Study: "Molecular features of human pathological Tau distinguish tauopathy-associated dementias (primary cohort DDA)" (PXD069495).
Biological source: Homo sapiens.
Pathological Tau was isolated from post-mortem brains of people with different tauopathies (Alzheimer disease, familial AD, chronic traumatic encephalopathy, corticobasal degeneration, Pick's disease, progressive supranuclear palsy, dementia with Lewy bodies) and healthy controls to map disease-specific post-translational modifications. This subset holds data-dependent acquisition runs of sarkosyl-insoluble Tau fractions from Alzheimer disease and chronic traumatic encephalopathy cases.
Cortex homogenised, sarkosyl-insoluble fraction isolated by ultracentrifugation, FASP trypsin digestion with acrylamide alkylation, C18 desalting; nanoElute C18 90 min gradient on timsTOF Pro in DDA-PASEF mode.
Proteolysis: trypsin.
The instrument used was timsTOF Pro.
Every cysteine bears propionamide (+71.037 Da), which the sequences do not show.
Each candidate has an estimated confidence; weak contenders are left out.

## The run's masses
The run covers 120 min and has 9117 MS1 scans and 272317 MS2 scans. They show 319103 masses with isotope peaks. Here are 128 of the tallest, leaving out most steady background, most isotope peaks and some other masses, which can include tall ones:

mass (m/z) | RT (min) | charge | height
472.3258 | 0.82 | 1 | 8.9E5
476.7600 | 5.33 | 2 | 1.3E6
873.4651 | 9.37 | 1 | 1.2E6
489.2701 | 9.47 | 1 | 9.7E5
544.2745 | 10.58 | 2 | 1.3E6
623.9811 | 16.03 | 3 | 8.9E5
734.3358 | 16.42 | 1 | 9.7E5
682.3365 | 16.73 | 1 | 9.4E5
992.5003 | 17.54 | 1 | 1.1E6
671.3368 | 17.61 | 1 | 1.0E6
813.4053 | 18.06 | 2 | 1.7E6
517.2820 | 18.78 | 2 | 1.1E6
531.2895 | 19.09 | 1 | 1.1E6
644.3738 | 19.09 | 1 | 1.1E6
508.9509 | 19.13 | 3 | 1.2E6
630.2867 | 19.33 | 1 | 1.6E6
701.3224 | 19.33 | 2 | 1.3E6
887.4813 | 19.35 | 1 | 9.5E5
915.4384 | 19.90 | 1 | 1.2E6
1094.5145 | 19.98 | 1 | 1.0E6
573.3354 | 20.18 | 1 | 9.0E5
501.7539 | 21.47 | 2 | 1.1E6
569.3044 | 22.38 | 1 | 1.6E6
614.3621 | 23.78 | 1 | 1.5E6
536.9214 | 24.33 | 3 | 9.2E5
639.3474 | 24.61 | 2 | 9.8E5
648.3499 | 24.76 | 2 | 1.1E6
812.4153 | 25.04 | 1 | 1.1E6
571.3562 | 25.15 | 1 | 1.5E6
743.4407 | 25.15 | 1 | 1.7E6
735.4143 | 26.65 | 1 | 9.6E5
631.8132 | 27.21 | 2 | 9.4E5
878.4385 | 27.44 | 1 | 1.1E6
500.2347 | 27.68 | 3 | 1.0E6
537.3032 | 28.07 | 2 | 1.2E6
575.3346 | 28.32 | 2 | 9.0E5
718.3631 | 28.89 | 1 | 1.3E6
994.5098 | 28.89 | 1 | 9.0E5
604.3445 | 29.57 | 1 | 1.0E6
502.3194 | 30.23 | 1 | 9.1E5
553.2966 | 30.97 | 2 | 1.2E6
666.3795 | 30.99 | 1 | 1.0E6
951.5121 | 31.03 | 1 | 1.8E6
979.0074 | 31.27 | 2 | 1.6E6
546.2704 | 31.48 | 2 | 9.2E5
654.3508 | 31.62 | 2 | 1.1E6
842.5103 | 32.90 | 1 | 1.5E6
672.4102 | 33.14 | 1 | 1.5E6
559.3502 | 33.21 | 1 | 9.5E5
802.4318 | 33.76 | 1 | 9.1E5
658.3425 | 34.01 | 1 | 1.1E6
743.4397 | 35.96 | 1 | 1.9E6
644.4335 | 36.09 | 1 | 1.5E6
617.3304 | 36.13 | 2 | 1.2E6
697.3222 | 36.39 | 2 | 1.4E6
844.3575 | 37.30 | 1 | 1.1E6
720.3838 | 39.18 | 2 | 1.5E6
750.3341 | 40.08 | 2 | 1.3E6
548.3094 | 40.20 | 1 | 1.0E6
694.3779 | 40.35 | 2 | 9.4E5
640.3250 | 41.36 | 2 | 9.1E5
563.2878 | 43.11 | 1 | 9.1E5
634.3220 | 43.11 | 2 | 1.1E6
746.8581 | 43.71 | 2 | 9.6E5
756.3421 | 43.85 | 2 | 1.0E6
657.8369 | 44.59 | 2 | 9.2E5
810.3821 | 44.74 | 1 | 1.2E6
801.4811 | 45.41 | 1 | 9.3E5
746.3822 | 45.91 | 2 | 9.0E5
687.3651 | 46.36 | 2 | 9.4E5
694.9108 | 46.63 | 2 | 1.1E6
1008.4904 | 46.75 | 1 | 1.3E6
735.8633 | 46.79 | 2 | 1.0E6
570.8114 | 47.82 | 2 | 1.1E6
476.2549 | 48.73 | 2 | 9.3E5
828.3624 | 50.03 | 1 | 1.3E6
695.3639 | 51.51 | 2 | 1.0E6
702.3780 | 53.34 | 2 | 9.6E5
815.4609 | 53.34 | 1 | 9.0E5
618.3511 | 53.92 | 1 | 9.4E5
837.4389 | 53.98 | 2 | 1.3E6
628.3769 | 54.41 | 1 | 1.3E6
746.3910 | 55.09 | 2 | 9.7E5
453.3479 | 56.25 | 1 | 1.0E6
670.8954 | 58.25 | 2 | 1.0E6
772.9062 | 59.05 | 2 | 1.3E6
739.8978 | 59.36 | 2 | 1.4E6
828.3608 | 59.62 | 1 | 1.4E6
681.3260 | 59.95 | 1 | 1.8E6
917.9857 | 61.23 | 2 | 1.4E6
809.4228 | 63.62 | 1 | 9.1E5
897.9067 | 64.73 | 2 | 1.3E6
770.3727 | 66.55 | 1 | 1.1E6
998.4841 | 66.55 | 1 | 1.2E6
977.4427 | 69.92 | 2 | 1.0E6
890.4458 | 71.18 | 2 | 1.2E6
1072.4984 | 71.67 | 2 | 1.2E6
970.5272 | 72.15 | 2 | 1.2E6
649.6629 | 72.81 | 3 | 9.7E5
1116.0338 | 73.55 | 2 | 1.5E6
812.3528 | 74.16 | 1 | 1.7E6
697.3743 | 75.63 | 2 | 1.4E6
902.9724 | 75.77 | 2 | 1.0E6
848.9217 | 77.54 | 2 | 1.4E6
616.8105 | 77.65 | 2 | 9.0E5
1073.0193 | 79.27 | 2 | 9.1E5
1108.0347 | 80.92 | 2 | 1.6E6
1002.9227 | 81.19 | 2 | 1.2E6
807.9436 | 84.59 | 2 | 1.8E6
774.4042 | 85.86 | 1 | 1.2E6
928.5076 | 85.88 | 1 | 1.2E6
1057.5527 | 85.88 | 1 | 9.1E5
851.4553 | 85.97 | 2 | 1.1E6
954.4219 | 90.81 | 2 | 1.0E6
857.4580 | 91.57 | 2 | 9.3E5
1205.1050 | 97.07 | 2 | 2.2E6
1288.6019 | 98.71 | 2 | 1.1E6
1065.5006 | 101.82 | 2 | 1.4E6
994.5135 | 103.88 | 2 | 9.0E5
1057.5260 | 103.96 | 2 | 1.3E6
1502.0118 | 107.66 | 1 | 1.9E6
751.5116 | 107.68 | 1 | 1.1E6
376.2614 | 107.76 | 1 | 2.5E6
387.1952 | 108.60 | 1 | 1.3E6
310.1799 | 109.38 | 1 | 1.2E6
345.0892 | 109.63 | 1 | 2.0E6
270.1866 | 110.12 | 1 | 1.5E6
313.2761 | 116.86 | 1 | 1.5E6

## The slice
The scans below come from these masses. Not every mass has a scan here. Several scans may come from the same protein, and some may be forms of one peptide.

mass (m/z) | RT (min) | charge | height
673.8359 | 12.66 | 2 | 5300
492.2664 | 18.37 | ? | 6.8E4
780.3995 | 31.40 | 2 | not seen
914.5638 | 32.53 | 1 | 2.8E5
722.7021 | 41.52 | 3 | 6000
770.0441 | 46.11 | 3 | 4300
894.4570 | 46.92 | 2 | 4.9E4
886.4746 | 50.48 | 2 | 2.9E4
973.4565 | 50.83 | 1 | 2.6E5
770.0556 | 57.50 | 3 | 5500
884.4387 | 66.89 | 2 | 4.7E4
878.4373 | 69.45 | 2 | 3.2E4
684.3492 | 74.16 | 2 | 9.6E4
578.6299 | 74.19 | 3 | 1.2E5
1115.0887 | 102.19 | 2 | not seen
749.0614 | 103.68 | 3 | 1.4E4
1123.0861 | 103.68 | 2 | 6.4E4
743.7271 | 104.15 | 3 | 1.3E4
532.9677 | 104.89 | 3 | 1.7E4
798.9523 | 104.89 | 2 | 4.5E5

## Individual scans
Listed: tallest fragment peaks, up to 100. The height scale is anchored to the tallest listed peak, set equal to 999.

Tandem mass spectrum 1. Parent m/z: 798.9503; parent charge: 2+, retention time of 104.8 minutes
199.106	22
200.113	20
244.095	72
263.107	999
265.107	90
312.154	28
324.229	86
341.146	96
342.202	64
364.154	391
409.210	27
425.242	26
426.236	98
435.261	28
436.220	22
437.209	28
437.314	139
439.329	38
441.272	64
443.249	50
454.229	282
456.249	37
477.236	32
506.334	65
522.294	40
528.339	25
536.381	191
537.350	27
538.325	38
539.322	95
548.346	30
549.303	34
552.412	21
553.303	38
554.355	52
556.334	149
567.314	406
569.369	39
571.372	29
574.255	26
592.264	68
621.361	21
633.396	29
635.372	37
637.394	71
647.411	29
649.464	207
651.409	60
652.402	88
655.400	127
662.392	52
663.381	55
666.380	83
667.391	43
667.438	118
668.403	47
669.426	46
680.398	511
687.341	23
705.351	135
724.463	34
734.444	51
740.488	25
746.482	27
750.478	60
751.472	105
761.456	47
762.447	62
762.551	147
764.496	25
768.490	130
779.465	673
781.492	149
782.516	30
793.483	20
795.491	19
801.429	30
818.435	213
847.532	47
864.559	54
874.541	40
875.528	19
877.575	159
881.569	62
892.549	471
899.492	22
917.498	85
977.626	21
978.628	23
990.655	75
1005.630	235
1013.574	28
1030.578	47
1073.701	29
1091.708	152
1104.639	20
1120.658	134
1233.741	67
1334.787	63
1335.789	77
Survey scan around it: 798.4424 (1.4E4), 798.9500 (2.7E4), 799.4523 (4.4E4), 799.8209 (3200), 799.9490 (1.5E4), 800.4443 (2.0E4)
Ranking:
1. DQPIILVLLDITPM[+15.9949]: 0.85
2. DQPIILVLLDITP[+15.9949]M: 0.15
Localization is not certain.
From: Malate dehydrogenase, cytoplasmic (MDH1, P40925)
Peak assignments, taking the likeliest candidate: y2 +PM[+15.9949] (263.107), y3 +T (364.154), y4 +I (477.236), y5 +D (592.264), y6 +L (705.351), y7 +L (818.435), y8 +V (917.498), y9 +L (1030.578), b2 +DQ (244.095), b3 +P (341.146), b4 +I (454.229), b5 +I (567.314), b6 +L (680.398), b7 +V (779.465), b8 +L (892.549), b9 +L (1005.630), b10 +D (1120.658), b11 +I (1233.741), b12 +T (1334.787), y2-CH4SO (199.106), y5-H2O (574.255), y6-H2O (687.341), y8-H2O (899.492), y12-H2O (1335.789), b4-H2O (436.220), b4-NH3 (437.209), b5-H2O (549.303), b6-H2O (662.392), b6-NH3 (663.381), b7-H2O (761.456), b7-NH3 (762.447), b8-H2O (874.541), b8-NH3 (875.528), a4 (426.236), a5 (539.322), a6 (652.402), a7 (751.472), a8 (864.559), int. PII (324.229), int. LLD (342.202), int. PIIL (437.314), int. IILV (439.329), int. VLLD (441.272), int. LDIT (443.249), int. PIILV (536.381), int. PIILVL (649.464)

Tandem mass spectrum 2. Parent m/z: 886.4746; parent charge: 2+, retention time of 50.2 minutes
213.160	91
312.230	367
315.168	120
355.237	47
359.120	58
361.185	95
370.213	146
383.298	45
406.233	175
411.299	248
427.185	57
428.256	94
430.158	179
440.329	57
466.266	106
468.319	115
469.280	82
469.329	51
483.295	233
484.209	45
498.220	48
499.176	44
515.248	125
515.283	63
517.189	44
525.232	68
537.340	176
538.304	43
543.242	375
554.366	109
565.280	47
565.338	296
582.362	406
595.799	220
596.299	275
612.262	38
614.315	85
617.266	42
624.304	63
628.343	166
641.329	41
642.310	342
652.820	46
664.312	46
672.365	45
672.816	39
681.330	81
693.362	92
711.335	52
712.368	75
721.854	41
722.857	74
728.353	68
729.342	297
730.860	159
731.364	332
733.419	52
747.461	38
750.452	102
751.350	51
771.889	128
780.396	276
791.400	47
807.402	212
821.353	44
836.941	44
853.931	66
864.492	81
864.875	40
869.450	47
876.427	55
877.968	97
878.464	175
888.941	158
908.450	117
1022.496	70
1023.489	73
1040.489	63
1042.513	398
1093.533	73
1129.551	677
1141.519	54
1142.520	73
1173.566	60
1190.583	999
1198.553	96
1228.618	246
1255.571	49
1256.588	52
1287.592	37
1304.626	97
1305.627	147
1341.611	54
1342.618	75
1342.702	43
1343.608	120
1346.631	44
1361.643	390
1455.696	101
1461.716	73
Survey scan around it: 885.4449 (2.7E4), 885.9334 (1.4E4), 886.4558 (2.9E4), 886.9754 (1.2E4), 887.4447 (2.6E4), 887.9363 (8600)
Ranking:
1. VIVVGNPANTNCLTASK: 0.99
From: Malate dehydrogenase, cytoplasmic (MDH1, P40925)
Peak assignments: y4 (406.233), y6 +CL (693.362), y7 +N (807.402), y8 +T (908.450), y9 +N (1022.496), y10 +A (1093.533), y11 +P (1190.583), y11++ (595.799), y12 +N (1304.626), y12++ (652.820), y13 +G (1361.643), y13++ (681.330), y14++ +V (730.860), y15++ +V (780.396), y16++ +I (836.941), b2 +VI (213.160), b3 +V (312.230), b4 +V (411.299), b5 +G (468.319), b6 +N (582.362), b8 +PA (750.452), b9 +N (864.492), y11-NH3 (1173.566), y12-NH3 (1287.592), y13-NH3++ (672.816), y14-H2O++ (721.854), y15-NH3++ (771.889), b6-NH3 (565.338), b8-NH3 (733.419), a6 (554.366), parent-NH3++ (877.968), y11++ iso1 (596.299), parent-NH3++ iso1 (878.464), y12 iso1 (1305.627)

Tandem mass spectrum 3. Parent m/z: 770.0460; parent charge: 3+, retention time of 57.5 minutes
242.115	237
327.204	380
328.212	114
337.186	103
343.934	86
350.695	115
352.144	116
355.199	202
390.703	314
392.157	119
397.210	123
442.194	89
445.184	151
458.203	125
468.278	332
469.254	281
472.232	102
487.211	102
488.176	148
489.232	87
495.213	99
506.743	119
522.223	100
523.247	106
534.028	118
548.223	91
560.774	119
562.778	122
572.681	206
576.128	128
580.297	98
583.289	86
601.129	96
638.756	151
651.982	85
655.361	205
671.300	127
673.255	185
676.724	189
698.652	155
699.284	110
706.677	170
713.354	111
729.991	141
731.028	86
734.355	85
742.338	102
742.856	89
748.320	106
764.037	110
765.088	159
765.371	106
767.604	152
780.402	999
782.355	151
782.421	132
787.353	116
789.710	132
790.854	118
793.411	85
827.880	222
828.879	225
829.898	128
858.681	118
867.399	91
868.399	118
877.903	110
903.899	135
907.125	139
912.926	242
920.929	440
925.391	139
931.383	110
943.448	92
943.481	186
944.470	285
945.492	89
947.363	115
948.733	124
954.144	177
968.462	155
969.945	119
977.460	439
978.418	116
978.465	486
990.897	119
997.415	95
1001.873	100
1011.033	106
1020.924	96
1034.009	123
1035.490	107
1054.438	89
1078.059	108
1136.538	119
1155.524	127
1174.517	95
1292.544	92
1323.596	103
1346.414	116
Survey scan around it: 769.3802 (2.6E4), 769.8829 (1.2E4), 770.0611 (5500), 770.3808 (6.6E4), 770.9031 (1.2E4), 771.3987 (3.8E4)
Ranking:
1. [+27.9949]-NVIIWGNHSSTQYPDVNHAK: 0.80
From: Malate dehydrogenase, cytoplasmic (MDH1, P40925), if the peptide is right
Peak assignments: y4 (469.254), y7 +PDV (780.402), y7++ (390.703), y8 +Y (943.448), y8++ (472.232), y13++ (742.338), y15++ +GN (827.880), y16++ +W (920.929), y17+++ +I (651.982), y18++ +I (1034.009), b2 +[+27.9949]-NV (242.115), b3 +I (355.199), b4 +I (468.278), b10 (1136.538), b17++ (977.460), y10-NH3 (1155.524), y14-NH3++ (790.854), b3-H2O (337.186), b8-H2O (944.470), b17-H2O++ (968.462), a3 (327.204), parent-H2O+++ (764.037), int. WGNH (495.213)

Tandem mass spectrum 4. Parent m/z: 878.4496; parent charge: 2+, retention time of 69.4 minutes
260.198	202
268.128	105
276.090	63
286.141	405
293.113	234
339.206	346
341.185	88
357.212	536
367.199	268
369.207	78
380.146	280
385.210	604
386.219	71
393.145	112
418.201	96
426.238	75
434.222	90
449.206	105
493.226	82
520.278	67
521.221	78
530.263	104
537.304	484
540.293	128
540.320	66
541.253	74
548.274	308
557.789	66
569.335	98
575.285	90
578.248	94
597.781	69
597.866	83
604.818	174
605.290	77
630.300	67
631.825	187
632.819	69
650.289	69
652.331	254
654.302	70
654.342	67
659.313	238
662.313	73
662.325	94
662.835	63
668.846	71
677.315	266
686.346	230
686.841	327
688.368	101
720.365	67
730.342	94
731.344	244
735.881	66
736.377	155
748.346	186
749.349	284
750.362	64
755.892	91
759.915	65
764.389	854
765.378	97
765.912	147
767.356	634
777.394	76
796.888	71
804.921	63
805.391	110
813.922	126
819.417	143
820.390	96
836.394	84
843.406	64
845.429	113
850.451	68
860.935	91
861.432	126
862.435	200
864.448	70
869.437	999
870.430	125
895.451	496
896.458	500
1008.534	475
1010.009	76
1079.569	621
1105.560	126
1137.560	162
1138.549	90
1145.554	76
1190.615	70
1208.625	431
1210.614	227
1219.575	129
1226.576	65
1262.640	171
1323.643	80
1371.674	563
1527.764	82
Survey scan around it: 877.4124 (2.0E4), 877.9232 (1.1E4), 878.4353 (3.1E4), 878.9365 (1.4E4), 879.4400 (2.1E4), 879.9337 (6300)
Ranking:
1. EVGVYEALKDDSW[+3.9949]LK: 0.90
From: Malate dehydrogenase, cytoplasmic (MDH1, P40925)
Peak assignments: y2 +LK (260.198), y4 +SW[+3.9949] (537.304), y5 +D (652.331), y6 +D (767.356), y7 +K (895.451), y8 +L (1008.534), y9 +A (1079.569), y9++ (540.293), y10 +E (1208.625), y10++ (604.818), y11 +Y (1371.674), y11++ (686.346), y12++ +V (735.881), y13 +G (1527.764), y13++ (764.389), y14++ +V (813.922), b3 +EVG (286.141), b4 +V (385.210), b5 +Y (548.274), b6 +E (677.315), b7 +A (748.346), b8 +L (861.432), b11 +KDD (1219.575), b14++ +SW[+3.9949]L (805.391), y4-NH3 (520.278), y6-H2O (749.349), y10-H2O (1190.615), y14-H2O++ (804.921), b3-H2O (268.128), b4-H2O (367.199), b5-H2O (530.263), b6-H2O (659.313), b7-H2O (730.342), b14-NH3++ (796.888), a4 (357.212), parent-H2O++ (869.437), int. YE (293.113), int. GVYE (449.206), y7 iso1 (896.458)

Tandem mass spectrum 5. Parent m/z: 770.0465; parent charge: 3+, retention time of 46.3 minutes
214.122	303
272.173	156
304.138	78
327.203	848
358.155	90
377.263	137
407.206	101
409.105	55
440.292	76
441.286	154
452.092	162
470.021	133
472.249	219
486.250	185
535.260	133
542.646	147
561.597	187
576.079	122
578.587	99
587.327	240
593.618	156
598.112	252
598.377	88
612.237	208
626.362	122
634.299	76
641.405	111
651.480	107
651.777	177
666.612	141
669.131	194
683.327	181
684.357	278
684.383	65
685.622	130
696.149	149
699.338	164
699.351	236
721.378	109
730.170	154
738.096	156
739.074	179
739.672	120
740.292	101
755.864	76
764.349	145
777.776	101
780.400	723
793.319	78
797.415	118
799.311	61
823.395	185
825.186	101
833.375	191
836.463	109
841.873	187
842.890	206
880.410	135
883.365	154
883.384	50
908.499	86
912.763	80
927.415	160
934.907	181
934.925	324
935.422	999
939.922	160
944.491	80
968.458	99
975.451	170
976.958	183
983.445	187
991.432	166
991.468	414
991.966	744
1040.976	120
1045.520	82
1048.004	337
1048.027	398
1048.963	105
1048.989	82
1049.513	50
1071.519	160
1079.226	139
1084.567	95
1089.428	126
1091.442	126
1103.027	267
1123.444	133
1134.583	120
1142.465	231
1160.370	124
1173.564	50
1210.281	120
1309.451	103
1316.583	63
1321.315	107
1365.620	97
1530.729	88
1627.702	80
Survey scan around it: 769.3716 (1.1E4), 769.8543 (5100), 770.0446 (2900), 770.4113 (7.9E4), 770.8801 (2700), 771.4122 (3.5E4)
Ranking:
1. NVIIWGNHS[+27.9949]STQYPDVNHAK: 0.30
2. NVIIWGNHSS[+27.9949]TQYPDVNHAK: 0.05
Localization is not certain.
From: Malate dehydrogenase, cytoplasmic (MDH1, P40925), if the peptide is right
Peak assignments, taking the likeliest candidate: y7 (780.400), y9 +QY (1071.519), y15++ (841.873), y16++ +W (934.925), y17++ +I (991.468), y18++ +I (1048.004), b2 +NV (214.122), b3 +I (327.203), b4 +I (440.292), b5 +W (626.362), b7 +GN (797.415), b9 +HS[+27.9949] (1049.513), b12++ +STQ (683.327), y15-NH3++ (833.375), b13-H2O++ (755.864), b17-H2O++ (968.458), int. PDVNHA (634.299), y17++ iso1 (991.966)

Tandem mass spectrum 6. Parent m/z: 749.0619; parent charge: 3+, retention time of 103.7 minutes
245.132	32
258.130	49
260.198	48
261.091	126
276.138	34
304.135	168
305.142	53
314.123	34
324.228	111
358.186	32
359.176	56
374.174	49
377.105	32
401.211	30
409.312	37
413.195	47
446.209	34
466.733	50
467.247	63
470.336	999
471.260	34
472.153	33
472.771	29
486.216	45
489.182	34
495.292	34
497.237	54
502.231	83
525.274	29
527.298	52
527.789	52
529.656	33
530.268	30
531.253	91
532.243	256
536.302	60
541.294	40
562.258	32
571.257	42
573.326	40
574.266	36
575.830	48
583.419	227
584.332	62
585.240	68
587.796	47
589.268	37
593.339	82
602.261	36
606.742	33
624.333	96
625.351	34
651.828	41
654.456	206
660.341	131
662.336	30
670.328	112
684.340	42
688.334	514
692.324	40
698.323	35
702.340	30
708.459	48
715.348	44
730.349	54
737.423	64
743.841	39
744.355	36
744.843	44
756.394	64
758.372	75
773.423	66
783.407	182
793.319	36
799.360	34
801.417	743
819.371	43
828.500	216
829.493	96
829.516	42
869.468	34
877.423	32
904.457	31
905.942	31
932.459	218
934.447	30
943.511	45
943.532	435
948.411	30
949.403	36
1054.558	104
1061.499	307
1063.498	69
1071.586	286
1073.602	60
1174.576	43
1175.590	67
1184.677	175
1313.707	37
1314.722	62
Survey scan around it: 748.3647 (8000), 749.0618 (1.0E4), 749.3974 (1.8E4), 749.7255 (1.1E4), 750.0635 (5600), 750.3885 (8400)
Ranking:
1. M[+15.9949]GVLDGVLMELQDCALPLLK: 0.99
From: Malate dehydrogenase, cytoplasmic (MDH1, P40925)
Peak assignments: y2 +LK (260.198), y4 +PL (470.336), y5 +L (583.419), y6 +A (654.456), y7 +C (828.500), y8 +D (943.532), y9 +Q (1071.586), y9++ (536.302), y10 +L (1184.677), y11 +E (1313.707), b3 +M[+15.9949]GV (304.135), b5 +LD (532.243), b6 +G (589.268), b7 +V (688.334), b8 +L (801.417), b9 +M (932.459), b10 +E (1061.499), b11 +L (1174.576), y9-NH3 (1054.558), y9-H2O++ (527.298), y9-NH3++ (527.789), y10-NH3++ (584.332), b6-H2O (571.257), b7-CH4SO (624.333), b7-H2O (670.328), b8-CH4SO (737.423), b8-H2O (783.407), a3 (276.138), a7 (660.341), a8 (773.423), int. LM (245.132), int. ME (261.091), int. LPL (324.228), int. CAL (359.176), int. LME (374.174), int. MELQ (502.231)

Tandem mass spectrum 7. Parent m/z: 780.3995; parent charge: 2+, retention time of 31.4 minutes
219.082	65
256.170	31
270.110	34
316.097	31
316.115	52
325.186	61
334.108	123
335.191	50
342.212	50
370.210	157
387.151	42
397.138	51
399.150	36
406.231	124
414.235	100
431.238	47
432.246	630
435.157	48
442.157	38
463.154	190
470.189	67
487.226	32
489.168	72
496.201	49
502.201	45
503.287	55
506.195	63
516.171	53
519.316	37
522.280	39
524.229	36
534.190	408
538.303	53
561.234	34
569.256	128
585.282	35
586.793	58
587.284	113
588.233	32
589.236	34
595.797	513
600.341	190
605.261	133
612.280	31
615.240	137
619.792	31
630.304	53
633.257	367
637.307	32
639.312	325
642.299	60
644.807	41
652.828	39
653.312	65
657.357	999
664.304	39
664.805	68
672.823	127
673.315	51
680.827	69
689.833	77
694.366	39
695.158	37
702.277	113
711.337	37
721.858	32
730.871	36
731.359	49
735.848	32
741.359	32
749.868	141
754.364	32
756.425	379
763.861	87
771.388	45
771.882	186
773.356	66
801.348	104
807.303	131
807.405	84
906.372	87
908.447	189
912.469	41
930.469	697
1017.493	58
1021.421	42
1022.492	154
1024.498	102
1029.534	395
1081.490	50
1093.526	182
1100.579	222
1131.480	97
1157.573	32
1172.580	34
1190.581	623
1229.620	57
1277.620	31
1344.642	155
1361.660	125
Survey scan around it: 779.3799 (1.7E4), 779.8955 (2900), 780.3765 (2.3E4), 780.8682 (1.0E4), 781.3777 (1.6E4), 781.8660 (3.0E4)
Relative to scan 2, this peptide measures about 212.15 Da lighter. Recurring here: that scan's y8, y9, y10, y11, y11++, y12++, y13 and y14++. Moved by the same mass: scan 2's b5 to 256.170 (b3 here), b6 to 370.210 (b4 here), b8 to 538.303 (b6 here).
Ranking:
1. VVGNPANTNCLTASK: 0.99
From: Malate dehydrogenase, cytoplasmic (MDH1, P40925)
Peak assignments: y4 (406.231), y5 +L (519.316), y7 +NC (807.405), y8 +T (908.447), y9 +N (1022.492), y10 +A (1093.526), y11 +P (1190.581), y11++ (595.797), y12++ +N (652.828), y13 +G (1361.660), y14++ +V (730.871), b3 +VVG (256.170), b4 +N (370.210), b6 +PA (538.303), y11-H2O (1172.580), y11-H2O++ (586.793), y11-NH3++ (587.284), y13-NH3 (1344.642), y13-NH3++ (672.823), y14-H2O++ (721.858), parent-H2O++ (771.388), parent-NH3++ (771.882)

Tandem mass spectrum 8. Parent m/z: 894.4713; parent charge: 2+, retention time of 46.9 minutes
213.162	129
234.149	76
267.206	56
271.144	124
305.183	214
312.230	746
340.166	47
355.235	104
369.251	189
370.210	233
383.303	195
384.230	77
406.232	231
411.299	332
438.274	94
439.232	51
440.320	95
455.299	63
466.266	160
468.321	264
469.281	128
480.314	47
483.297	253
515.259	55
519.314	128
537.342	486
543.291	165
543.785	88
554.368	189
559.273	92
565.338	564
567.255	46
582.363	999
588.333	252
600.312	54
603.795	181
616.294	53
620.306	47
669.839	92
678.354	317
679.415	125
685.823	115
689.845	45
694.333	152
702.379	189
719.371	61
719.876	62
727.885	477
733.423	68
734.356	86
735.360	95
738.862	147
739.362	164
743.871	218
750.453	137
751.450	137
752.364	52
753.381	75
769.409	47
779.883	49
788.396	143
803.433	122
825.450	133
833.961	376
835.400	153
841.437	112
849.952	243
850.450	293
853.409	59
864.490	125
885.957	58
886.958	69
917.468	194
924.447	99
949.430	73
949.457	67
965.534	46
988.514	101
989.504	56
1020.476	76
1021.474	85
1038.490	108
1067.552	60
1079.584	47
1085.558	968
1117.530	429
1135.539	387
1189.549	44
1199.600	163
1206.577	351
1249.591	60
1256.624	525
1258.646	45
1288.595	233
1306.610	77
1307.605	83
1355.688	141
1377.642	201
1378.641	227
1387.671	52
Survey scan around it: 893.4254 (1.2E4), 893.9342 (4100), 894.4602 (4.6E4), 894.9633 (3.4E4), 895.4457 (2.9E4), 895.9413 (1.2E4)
Ranking: no peptide assigned

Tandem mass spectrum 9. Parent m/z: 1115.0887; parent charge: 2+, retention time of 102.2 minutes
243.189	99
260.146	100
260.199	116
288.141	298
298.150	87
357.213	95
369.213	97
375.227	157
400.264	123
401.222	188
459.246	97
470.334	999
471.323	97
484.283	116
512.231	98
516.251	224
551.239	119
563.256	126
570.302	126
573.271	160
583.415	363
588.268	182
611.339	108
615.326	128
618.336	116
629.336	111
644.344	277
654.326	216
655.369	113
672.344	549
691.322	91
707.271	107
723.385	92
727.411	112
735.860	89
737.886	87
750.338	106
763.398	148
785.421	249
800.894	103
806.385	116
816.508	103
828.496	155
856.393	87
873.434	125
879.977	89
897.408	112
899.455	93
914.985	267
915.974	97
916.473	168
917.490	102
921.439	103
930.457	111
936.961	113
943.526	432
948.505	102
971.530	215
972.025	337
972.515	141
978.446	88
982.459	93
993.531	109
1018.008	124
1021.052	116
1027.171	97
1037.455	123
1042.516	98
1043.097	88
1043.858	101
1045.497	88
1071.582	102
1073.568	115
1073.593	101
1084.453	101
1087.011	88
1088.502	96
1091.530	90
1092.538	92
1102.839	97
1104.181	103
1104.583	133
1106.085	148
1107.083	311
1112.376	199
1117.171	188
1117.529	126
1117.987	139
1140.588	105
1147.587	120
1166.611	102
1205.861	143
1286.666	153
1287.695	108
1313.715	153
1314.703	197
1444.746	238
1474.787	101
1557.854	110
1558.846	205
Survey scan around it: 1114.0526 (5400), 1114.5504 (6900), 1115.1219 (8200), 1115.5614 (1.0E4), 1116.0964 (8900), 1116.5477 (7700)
Compared with scan 6, the neutral mass is about 16.00 Da lighter. The peaks in common include scan 6's y2, y4, y5, y7, y8, y9 and y11. Moved by the same mass: scan 6's b3 to 288.141, b5 to 516.251, b6 to 573.271, b7 to 672.344, b8 to 785.421.
Ranking:
1. MGVLDGVLMELQDCALPLLK: 0.99
From: Malate dehydrogenase, cytoplasmic (MDH1, P40925)
Peak assignments: y2 +LK (260.199), y4 +PL (470.334), y5 +L (583.415), y7 +CA (828.496), y8 +D (943.526), y9 +Q (1071.582), y11 +EL (1313.715), y12 +M (1444.746), y13 +L (1557.854), y16++ +DGV (914.985), y17++ +L (971.530), y18++ +V (1021.052), b3 +MGV (288.141), b4 +L (401.222), b5 +D (516.251), b6 +G (573.271), b7 +V (672.344), b8 +L (785.421), b9 +M (916.473), b10 +E (1045.497), b12 +LQ (1286.666), b7-H2O (654.326), b11-H2O (1140.588), a3 (260.146), a7 (644.344), parent-H2O++ (1106.085), y17++ iso1 (972.025), y13 iso1 (1558.846)

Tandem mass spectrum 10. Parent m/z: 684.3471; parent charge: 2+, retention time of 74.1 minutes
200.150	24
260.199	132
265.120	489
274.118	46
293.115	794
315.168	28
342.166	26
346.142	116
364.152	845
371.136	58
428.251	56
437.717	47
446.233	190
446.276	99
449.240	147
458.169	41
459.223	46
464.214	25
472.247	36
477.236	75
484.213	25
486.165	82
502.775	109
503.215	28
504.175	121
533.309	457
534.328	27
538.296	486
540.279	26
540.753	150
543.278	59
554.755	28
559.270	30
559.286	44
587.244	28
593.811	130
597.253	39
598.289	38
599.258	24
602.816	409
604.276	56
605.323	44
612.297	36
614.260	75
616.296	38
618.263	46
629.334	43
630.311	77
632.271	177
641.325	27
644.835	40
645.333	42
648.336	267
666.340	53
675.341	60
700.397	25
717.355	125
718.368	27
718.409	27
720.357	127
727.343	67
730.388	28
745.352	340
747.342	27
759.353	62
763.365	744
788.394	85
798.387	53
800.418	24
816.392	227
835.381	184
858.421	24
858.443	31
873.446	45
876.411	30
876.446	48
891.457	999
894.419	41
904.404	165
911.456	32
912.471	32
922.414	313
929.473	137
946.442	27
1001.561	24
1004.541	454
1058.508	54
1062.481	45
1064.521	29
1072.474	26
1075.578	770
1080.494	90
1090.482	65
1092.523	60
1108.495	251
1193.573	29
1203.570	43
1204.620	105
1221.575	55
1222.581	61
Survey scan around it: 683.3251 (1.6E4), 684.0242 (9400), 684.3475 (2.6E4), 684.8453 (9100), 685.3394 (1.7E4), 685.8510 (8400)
Ranking:
1. YEALKDDSWLK: 0.99
From: Malate dehydrogenase, cytoplasmic (MDH1, P40925)
Peak assignments: y2 +LK (260.199), y3 +W (446.276), y4 +S (533.309), y5 +D (648.336), y6 +D (763.365), y7 +K (891.457), y7++ (446.233), y8 +L (1004.541), y8++ (502.775), y9 +A (1075.578), y9++ (538.296), y10 +E (1204.620), y10++ (602.816), b2 +YE (293.115), b3 +A (364.152), b4 +L (477.236), b5 +K (605.323), b6 +D (720.357), b7 +D (835.381), b8 +S (922.414), b9 +W (1108.495), b9++ (554.755), b10 +L (1221.575), y6-H2O (745.352), y7-H2O (873.446), y7-NH3++ (437.717), y10-H2O++ (593.811), b3-H2O (346.142), b4-H2O (459.223), b8-H2O (904.404), b9-H2O (1090.482), b10-H2O (1203.570), a2 (265.120), a4 (449.240), a8 (894.419), parent-H2O++ (675.341), int. SW (274.118), int. ALKD (428.251), int. DDSW (504.175), b10 iso1 (1222.581)

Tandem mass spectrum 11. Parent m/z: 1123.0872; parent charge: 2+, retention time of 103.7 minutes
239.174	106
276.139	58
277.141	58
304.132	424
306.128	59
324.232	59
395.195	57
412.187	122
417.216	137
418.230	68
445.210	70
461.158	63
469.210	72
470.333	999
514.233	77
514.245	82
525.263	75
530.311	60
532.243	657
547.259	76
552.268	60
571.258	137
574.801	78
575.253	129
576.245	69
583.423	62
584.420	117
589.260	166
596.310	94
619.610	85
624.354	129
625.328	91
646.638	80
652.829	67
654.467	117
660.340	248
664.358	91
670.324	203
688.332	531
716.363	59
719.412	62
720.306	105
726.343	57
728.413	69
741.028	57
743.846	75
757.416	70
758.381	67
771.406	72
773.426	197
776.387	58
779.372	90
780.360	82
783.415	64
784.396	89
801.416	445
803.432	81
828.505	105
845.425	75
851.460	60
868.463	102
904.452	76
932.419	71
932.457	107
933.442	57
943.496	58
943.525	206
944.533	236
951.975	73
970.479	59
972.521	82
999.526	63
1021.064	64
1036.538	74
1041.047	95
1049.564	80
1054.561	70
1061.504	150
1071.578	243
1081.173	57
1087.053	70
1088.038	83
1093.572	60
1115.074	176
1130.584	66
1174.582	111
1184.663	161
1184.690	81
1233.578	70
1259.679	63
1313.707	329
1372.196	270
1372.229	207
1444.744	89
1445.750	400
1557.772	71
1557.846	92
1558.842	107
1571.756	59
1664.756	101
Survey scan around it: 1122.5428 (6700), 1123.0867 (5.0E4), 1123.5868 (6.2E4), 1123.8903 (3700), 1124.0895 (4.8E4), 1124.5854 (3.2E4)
Same neutral mass as scan 6, in a different charge state and at about the same time. The peaks in common include that scan's b11, y4, y5, y7, y8, y9, y10 and y11.
Ranking:
1. M[+15.9949]GVLDGVLMELQDCALPLLK: 0.99
From: Malate dehydrogenase, cytoplasmic (MDH1, P40925)
Peak assignments: y4 (470.333), y5 +L (583.423), y7 +CA (828.505), y8 +D (943.525), y9 +Q (1071.578), y10 +L (1184.663), y11 +E (1313.707), y12 +M (1444.744), y13 +L (1557.846), y18++ (1021.064), y19++ +G (1049.564), b3 +M[+15.9949]GV (304.132), b4 +L (417.216), b5 +D (532.243), b6 +G (589.260), b7 +V (688.332), b8 +L (801.416), b9 +M (932.457), b10 +E (1061.504), b11 +L (1174.582), y9-NH3 (1054.561), y19-NH3++ (1041.047), b5-H2O (514.233), b6-CH4SO (525.263), b6-H2O (571.258), b7-H2O (670.324), b8-H2O (783.415), b9-CH4SO (868.463), a3 (276.139), a7 (660.340), a8 (773.426), y8 iso1 (944.533), y13 iso1 (1558.842)

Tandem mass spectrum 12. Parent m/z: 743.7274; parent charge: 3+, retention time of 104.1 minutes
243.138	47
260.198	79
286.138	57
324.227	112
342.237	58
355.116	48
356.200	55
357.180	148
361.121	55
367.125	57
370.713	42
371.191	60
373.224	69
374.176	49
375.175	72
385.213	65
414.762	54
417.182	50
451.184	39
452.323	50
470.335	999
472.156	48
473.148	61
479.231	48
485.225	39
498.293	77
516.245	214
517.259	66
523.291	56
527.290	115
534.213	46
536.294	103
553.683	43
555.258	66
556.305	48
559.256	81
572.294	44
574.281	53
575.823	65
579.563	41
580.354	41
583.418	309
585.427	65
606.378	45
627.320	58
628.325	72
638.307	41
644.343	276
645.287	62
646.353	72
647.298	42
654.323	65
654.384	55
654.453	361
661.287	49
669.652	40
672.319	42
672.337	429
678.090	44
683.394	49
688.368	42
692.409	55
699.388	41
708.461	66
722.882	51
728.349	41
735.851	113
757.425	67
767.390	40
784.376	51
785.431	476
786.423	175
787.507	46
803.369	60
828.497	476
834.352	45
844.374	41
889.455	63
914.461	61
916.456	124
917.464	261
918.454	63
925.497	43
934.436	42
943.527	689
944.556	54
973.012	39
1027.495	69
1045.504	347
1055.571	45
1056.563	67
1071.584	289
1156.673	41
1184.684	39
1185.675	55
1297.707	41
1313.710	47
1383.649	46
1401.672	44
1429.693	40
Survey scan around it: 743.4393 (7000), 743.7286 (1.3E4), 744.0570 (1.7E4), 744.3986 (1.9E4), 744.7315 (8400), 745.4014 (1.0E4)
Same neutral mass as scan 9, in a different charge state, but 2 min later. Recurring here: that scan's b10, y2, y4, y5, y7, y8, y9 and y11.
Ranking:
1. MGVLDGVLMELQDCALPLLK: 0.99
From: Malate dehydrogenase, cytoplasmic (MDH1, P40925)
Peak assignments: y2 +LK (260.198), y4 +PL (470.335), y5 +L (583.418), y6 +A (654.453), y7 +C (828.497), y7++ (414.762), y8 +D (943.527), y9 +Q (1071.584), y9++ (536.294), y10 +L (1184.684), y11 +E (1313.710), y12++ +M (722.882), b5 (516.245), b7 +GV (672.337), b8 +L (785.431), b9 +M (916.456), b10 +E (1045.504), b13 +LQD (1401.672), y4-H2O (452.323), y9-H2O++ (527.290), b6-H2O (555.258), b7-H2O (654.323), b10-H2O (1027.495), b13-H2O (1383.649), a7 (644.343), a8 (757.425), int. LDG (286.138), int. LPL (324.227), int. ELQ (371.191), int. LME (374.176)

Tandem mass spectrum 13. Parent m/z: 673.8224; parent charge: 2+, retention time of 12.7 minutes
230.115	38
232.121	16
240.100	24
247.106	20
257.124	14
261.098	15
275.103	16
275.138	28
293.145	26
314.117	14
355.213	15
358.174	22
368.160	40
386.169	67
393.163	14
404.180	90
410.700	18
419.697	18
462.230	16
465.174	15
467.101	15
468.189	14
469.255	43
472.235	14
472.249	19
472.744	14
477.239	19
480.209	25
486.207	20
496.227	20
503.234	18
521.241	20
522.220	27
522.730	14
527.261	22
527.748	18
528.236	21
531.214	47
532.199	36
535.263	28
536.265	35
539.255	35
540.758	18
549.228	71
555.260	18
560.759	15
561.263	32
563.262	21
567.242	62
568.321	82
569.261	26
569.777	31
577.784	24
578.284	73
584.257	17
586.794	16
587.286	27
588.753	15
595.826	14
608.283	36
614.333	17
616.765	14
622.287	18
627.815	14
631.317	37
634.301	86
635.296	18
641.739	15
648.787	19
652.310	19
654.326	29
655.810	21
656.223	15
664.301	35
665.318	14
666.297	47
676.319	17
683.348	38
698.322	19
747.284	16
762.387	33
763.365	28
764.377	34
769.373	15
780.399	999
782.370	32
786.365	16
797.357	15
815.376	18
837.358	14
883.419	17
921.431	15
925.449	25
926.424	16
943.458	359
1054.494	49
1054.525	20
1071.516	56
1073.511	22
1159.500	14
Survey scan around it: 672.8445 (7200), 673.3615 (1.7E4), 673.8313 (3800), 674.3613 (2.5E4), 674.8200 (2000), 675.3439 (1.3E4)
Ranking:
1. SSTQYPDVNHAK: 0.99
From: Malate dehydrogenase, cytoplasmic (MDH1, P40925)
Peak assignments: y3 +HAK (355.213), y4 +N (469.255), y5 +V (568.321), y6 +D (683.348), y7 +P (780.399), y8 +Y (943.458), y8++ (472.235), y9 +Q (1071.516), y9++ (536.265), y10++ +T (586.794), b4 (404.180), b5 +Y (567.242), b6 +P (664.301), y7-H2O (762.387), y7-NH3 (763.365), y8-H2O (925.449), y8-NH3 (926.424), y9-NH3 (1054.494), y9-H2O++ (527.261), y9-NH3++ (527.748), y10-H2O++ (577.784), y10-NH3++ (578.284), b4-H2O (386.169), b5-H2O (549.228), parent-NH3++ (665.318), int. TQ (230.115), int. STQY (480.209), int. PDVNH (563.262)

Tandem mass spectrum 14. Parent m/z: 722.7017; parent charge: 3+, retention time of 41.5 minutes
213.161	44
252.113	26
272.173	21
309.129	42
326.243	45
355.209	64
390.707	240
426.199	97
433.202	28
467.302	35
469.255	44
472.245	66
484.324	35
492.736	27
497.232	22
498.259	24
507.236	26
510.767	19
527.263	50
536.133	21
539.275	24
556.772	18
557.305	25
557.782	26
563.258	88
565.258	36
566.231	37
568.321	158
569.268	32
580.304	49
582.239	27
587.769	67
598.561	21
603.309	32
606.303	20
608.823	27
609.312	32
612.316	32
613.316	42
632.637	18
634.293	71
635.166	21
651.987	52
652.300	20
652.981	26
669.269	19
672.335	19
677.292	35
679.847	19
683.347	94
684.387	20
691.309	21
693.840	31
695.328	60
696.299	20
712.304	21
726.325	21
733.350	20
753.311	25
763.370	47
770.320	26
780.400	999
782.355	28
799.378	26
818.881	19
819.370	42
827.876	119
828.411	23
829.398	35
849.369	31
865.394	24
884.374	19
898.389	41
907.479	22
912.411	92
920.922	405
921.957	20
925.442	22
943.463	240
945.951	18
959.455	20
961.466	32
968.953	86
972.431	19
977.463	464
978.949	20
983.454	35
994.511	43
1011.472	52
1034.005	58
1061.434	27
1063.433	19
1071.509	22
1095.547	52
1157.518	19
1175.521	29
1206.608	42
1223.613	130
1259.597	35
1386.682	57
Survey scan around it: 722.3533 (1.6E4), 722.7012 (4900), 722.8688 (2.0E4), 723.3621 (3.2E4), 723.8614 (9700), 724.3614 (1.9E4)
Relative to scan 13, the neutral mass is about 819.45 Da heavier. The peaks in common include scan 13's y3, y4, y5, y6, y7, y8 and y9. Shifted by that mass: scan 13's b4 to 1223.613 (b11 here), b5 to 1386.682 (b12 here).
Ranking:
1. VIIWGNHSSTQYPDVNHAK: 0.99
From: Malate dehydrogenase, cytoplasmic (MDH1, P40925)
Peak assignments: y3 +HAK (355.209), y4 +N (469.255), y5 +V (568.321), y6 +D (683.347), y7 +P (780.400), y7++ (390.707), y8 +Y (943.463), y9 +Q (1071.509), y11 +ST (1259.597), y14++ +NHS (799.378), y15++ +G (827.876), y16++ +W (920.922), y17++ +I (977.463), y18++ +I (1034.005), b2 +VI (213.161), b3 +I (326.243), b8 (907.479), b9 +S (994.511), b10 +T (1095.547), b11 +Q (1223.613), b11++ (612.316), b12 +Y (1386.682), b12++ (693.840), y7-NH3 (763.370), y8-H2O (925.442), y9-H2O++ (527.263), y15-H2O++ (818.881), y15-NH3++ (819.370), y16-NH3++ (912.411), y17-NH3++ (968.953), b10-H2O++ (539.275), b11-NH3 (1206.608), b11-H2O++ (603.309), b13-H2O++ (733.350), int. GNH (309.129), int. PDVN (426.199), int. PDVNH (563.258), int. PDVNHA (634.293)

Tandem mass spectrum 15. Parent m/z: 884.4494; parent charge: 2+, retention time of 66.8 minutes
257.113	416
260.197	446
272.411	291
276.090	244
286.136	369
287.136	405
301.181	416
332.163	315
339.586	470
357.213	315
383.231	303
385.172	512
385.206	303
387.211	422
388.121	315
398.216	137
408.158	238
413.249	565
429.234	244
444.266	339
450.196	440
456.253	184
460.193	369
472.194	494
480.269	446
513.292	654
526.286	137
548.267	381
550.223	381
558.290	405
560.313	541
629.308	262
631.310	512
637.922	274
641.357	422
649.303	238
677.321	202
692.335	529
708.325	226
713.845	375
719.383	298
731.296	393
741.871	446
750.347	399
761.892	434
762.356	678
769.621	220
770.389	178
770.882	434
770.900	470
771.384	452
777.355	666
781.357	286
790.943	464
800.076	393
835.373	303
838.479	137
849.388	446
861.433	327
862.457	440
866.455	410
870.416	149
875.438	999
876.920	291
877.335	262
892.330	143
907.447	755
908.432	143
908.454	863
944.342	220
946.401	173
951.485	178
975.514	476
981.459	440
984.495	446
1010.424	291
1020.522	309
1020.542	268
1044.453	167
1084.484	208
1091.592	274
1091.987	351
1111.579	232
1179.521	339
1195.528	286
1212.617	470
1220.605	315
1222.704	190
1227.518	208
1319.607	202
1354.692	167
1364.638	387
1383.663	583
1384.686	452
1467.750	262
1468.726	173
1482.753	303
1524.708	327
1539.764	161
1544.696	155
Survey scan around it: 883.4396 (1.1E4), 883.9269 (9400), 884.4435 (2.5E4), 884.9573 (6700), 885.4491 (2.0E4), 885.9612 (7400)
Ranking: not identified

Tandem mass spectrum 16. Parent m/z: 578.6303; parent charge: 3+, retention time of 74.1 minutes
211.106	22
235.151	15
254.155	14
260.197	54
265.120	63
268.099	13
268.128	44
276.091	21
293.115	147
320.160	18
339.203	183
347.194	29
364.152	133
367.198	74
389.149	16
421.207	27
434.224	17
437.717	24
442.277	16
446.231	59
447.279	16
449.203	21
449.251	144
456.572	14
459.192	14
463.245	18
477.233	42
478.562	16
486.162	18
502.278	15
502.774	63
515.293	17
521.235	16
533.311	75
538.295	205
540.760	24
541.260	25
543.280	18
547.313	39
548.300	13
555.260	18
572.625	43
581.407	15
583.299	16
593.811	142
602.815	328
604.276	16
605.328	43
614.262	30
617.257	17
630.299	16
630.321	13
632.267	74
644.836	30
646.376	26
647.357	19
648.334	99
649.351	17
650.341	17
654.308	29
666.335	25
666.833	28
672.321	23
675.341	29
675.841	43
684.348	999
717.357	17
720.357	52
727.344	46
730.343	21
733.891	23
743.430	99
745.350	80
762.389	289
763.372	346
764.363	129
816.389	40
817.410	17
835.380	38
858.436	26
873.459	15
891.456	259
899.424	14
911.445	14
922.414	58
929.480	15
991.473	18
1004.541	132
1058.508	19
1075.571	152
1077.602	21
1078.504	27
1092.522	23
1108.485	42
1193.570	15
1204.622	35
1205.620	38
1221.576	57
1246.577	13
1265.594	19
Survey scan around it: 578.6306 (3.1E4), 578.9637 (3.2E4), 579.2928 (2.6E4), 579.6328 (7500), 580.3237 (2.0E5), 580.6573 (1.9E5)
Relative to scan 10, the neutral mass is about 366.19 Da heavier. Recurring here: that scan's y7, y7++, y8, y8++, y9, y9++, y10 and y10++. Moved by the same mass: scan 10's b3 to 730.343 (b7 here).
Ranking:
1. [-18.0106]-EVGVYEALKDDSWLK: 0.75
From: Malate dehydrogenase, cytoplasmic (MDH1, P40925), if the peptide is right
Peak assignments: y2 +LK (260.197), y4 +SW (533.311), y5 +D (648.334), y6 +D (763.372), y7 +K (891.456), y7++ (446.231), y8 +L (1004.541), y8++ (502.774), y9 +A (1075.571), y9++ (538.295), y10 +E (1204.622), y10++ (602.815), y11++ +Y (684.348), y12++ +V (733.891), y13++ +G (762.389), b2 +[-18.0106]-EV (211.106), b3 +G (268.128), b4 +V (367.198), b7 +YEA (730.343), y4-H2O (515.293), y5-H2O (630.321), y6-H2O (745.350), y7-H2O (873.459), y7-NH3++ (437.717), y10-H2O++ (593.811), y11-H2O++ (675.341), y11-NH3++ (675.841), a4 (339.203), parent-H2O+++ (572.625), int. YE-CO (265.120), int. YE (293.115), int. GVY (320.160), int. YEA (364.152), int. DSW (389.149), int. GVYE (449.203), int. YEAL (477.233), y10 iso1 (1205.620)

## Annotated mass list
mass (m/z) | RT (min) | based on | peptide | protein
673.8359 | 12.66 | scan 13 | SSTQYPDVNHAK | MDH1
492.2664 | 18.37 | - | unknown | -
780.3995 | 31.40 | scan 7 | VVGNPANTNCLTASK | MDH1
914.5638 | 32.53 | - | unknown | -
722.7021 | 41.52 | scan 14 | VIIWGNHSSTQYPDVNHAK | MDH1
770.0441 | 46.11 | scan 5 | NVIIWGNHS[+27.9949]STQYPDVNHAK (only a guess) | MDH1, if the peptide is right
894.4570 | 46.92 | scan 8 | unknown | -
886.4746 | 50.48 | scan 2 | VIVVGNPANTNCLTASK | MDH1
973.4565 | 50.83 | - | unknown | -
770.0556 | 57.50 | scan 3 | [+27.9949]-NVIIWGNHSSTQYPDVNHAK (uncertain) | MDH1, if the peptide is right
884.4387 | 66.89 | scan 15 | unknown | -
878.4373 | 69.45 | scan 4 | EVGVYEALKDDSW[+3.9949]LK | MDH1
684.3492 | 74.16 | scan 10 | YEALKDDSWLK | MDH1
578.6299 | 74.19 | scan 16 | [-18.0106]-EVGVYEALKDDSWLK (uncertain) | MDH1, if the peptide is right
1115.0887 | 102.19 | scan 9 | MGVLDGVLMELQDCALPLLK | MDH1
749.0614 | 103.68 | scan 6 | M[+15.9949]GVLDGVLMELQDCALPLLK | MDH1
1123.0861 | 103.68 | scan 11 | M[+15.9949]GVLDGVLMELQDCALPLLK | MDH1
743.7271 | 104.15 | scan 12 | MGVLDGVLMELQDCALPLLK | MDH1
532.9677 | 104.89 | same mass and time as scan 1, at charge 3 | DQPIILVLLDITPM[+15.9949] (site uncertain) | MDH1
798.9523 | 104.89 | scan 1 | DQPIILVLLDITPM[+15.9949] (site uncertain) | MDH1

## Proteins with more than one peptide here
- Scans 1, 2, 4, 6, 7, 9, 10, 11, 12, 13 and 14: 8 peptides of Malate dehydrogenase, cytoplasmic (MDH1, P40925). These scans cover residues 33-66, 126-142, 181-199 and 206-220 of its 334 residues. Scans 3, 5 and 16 may belong here too.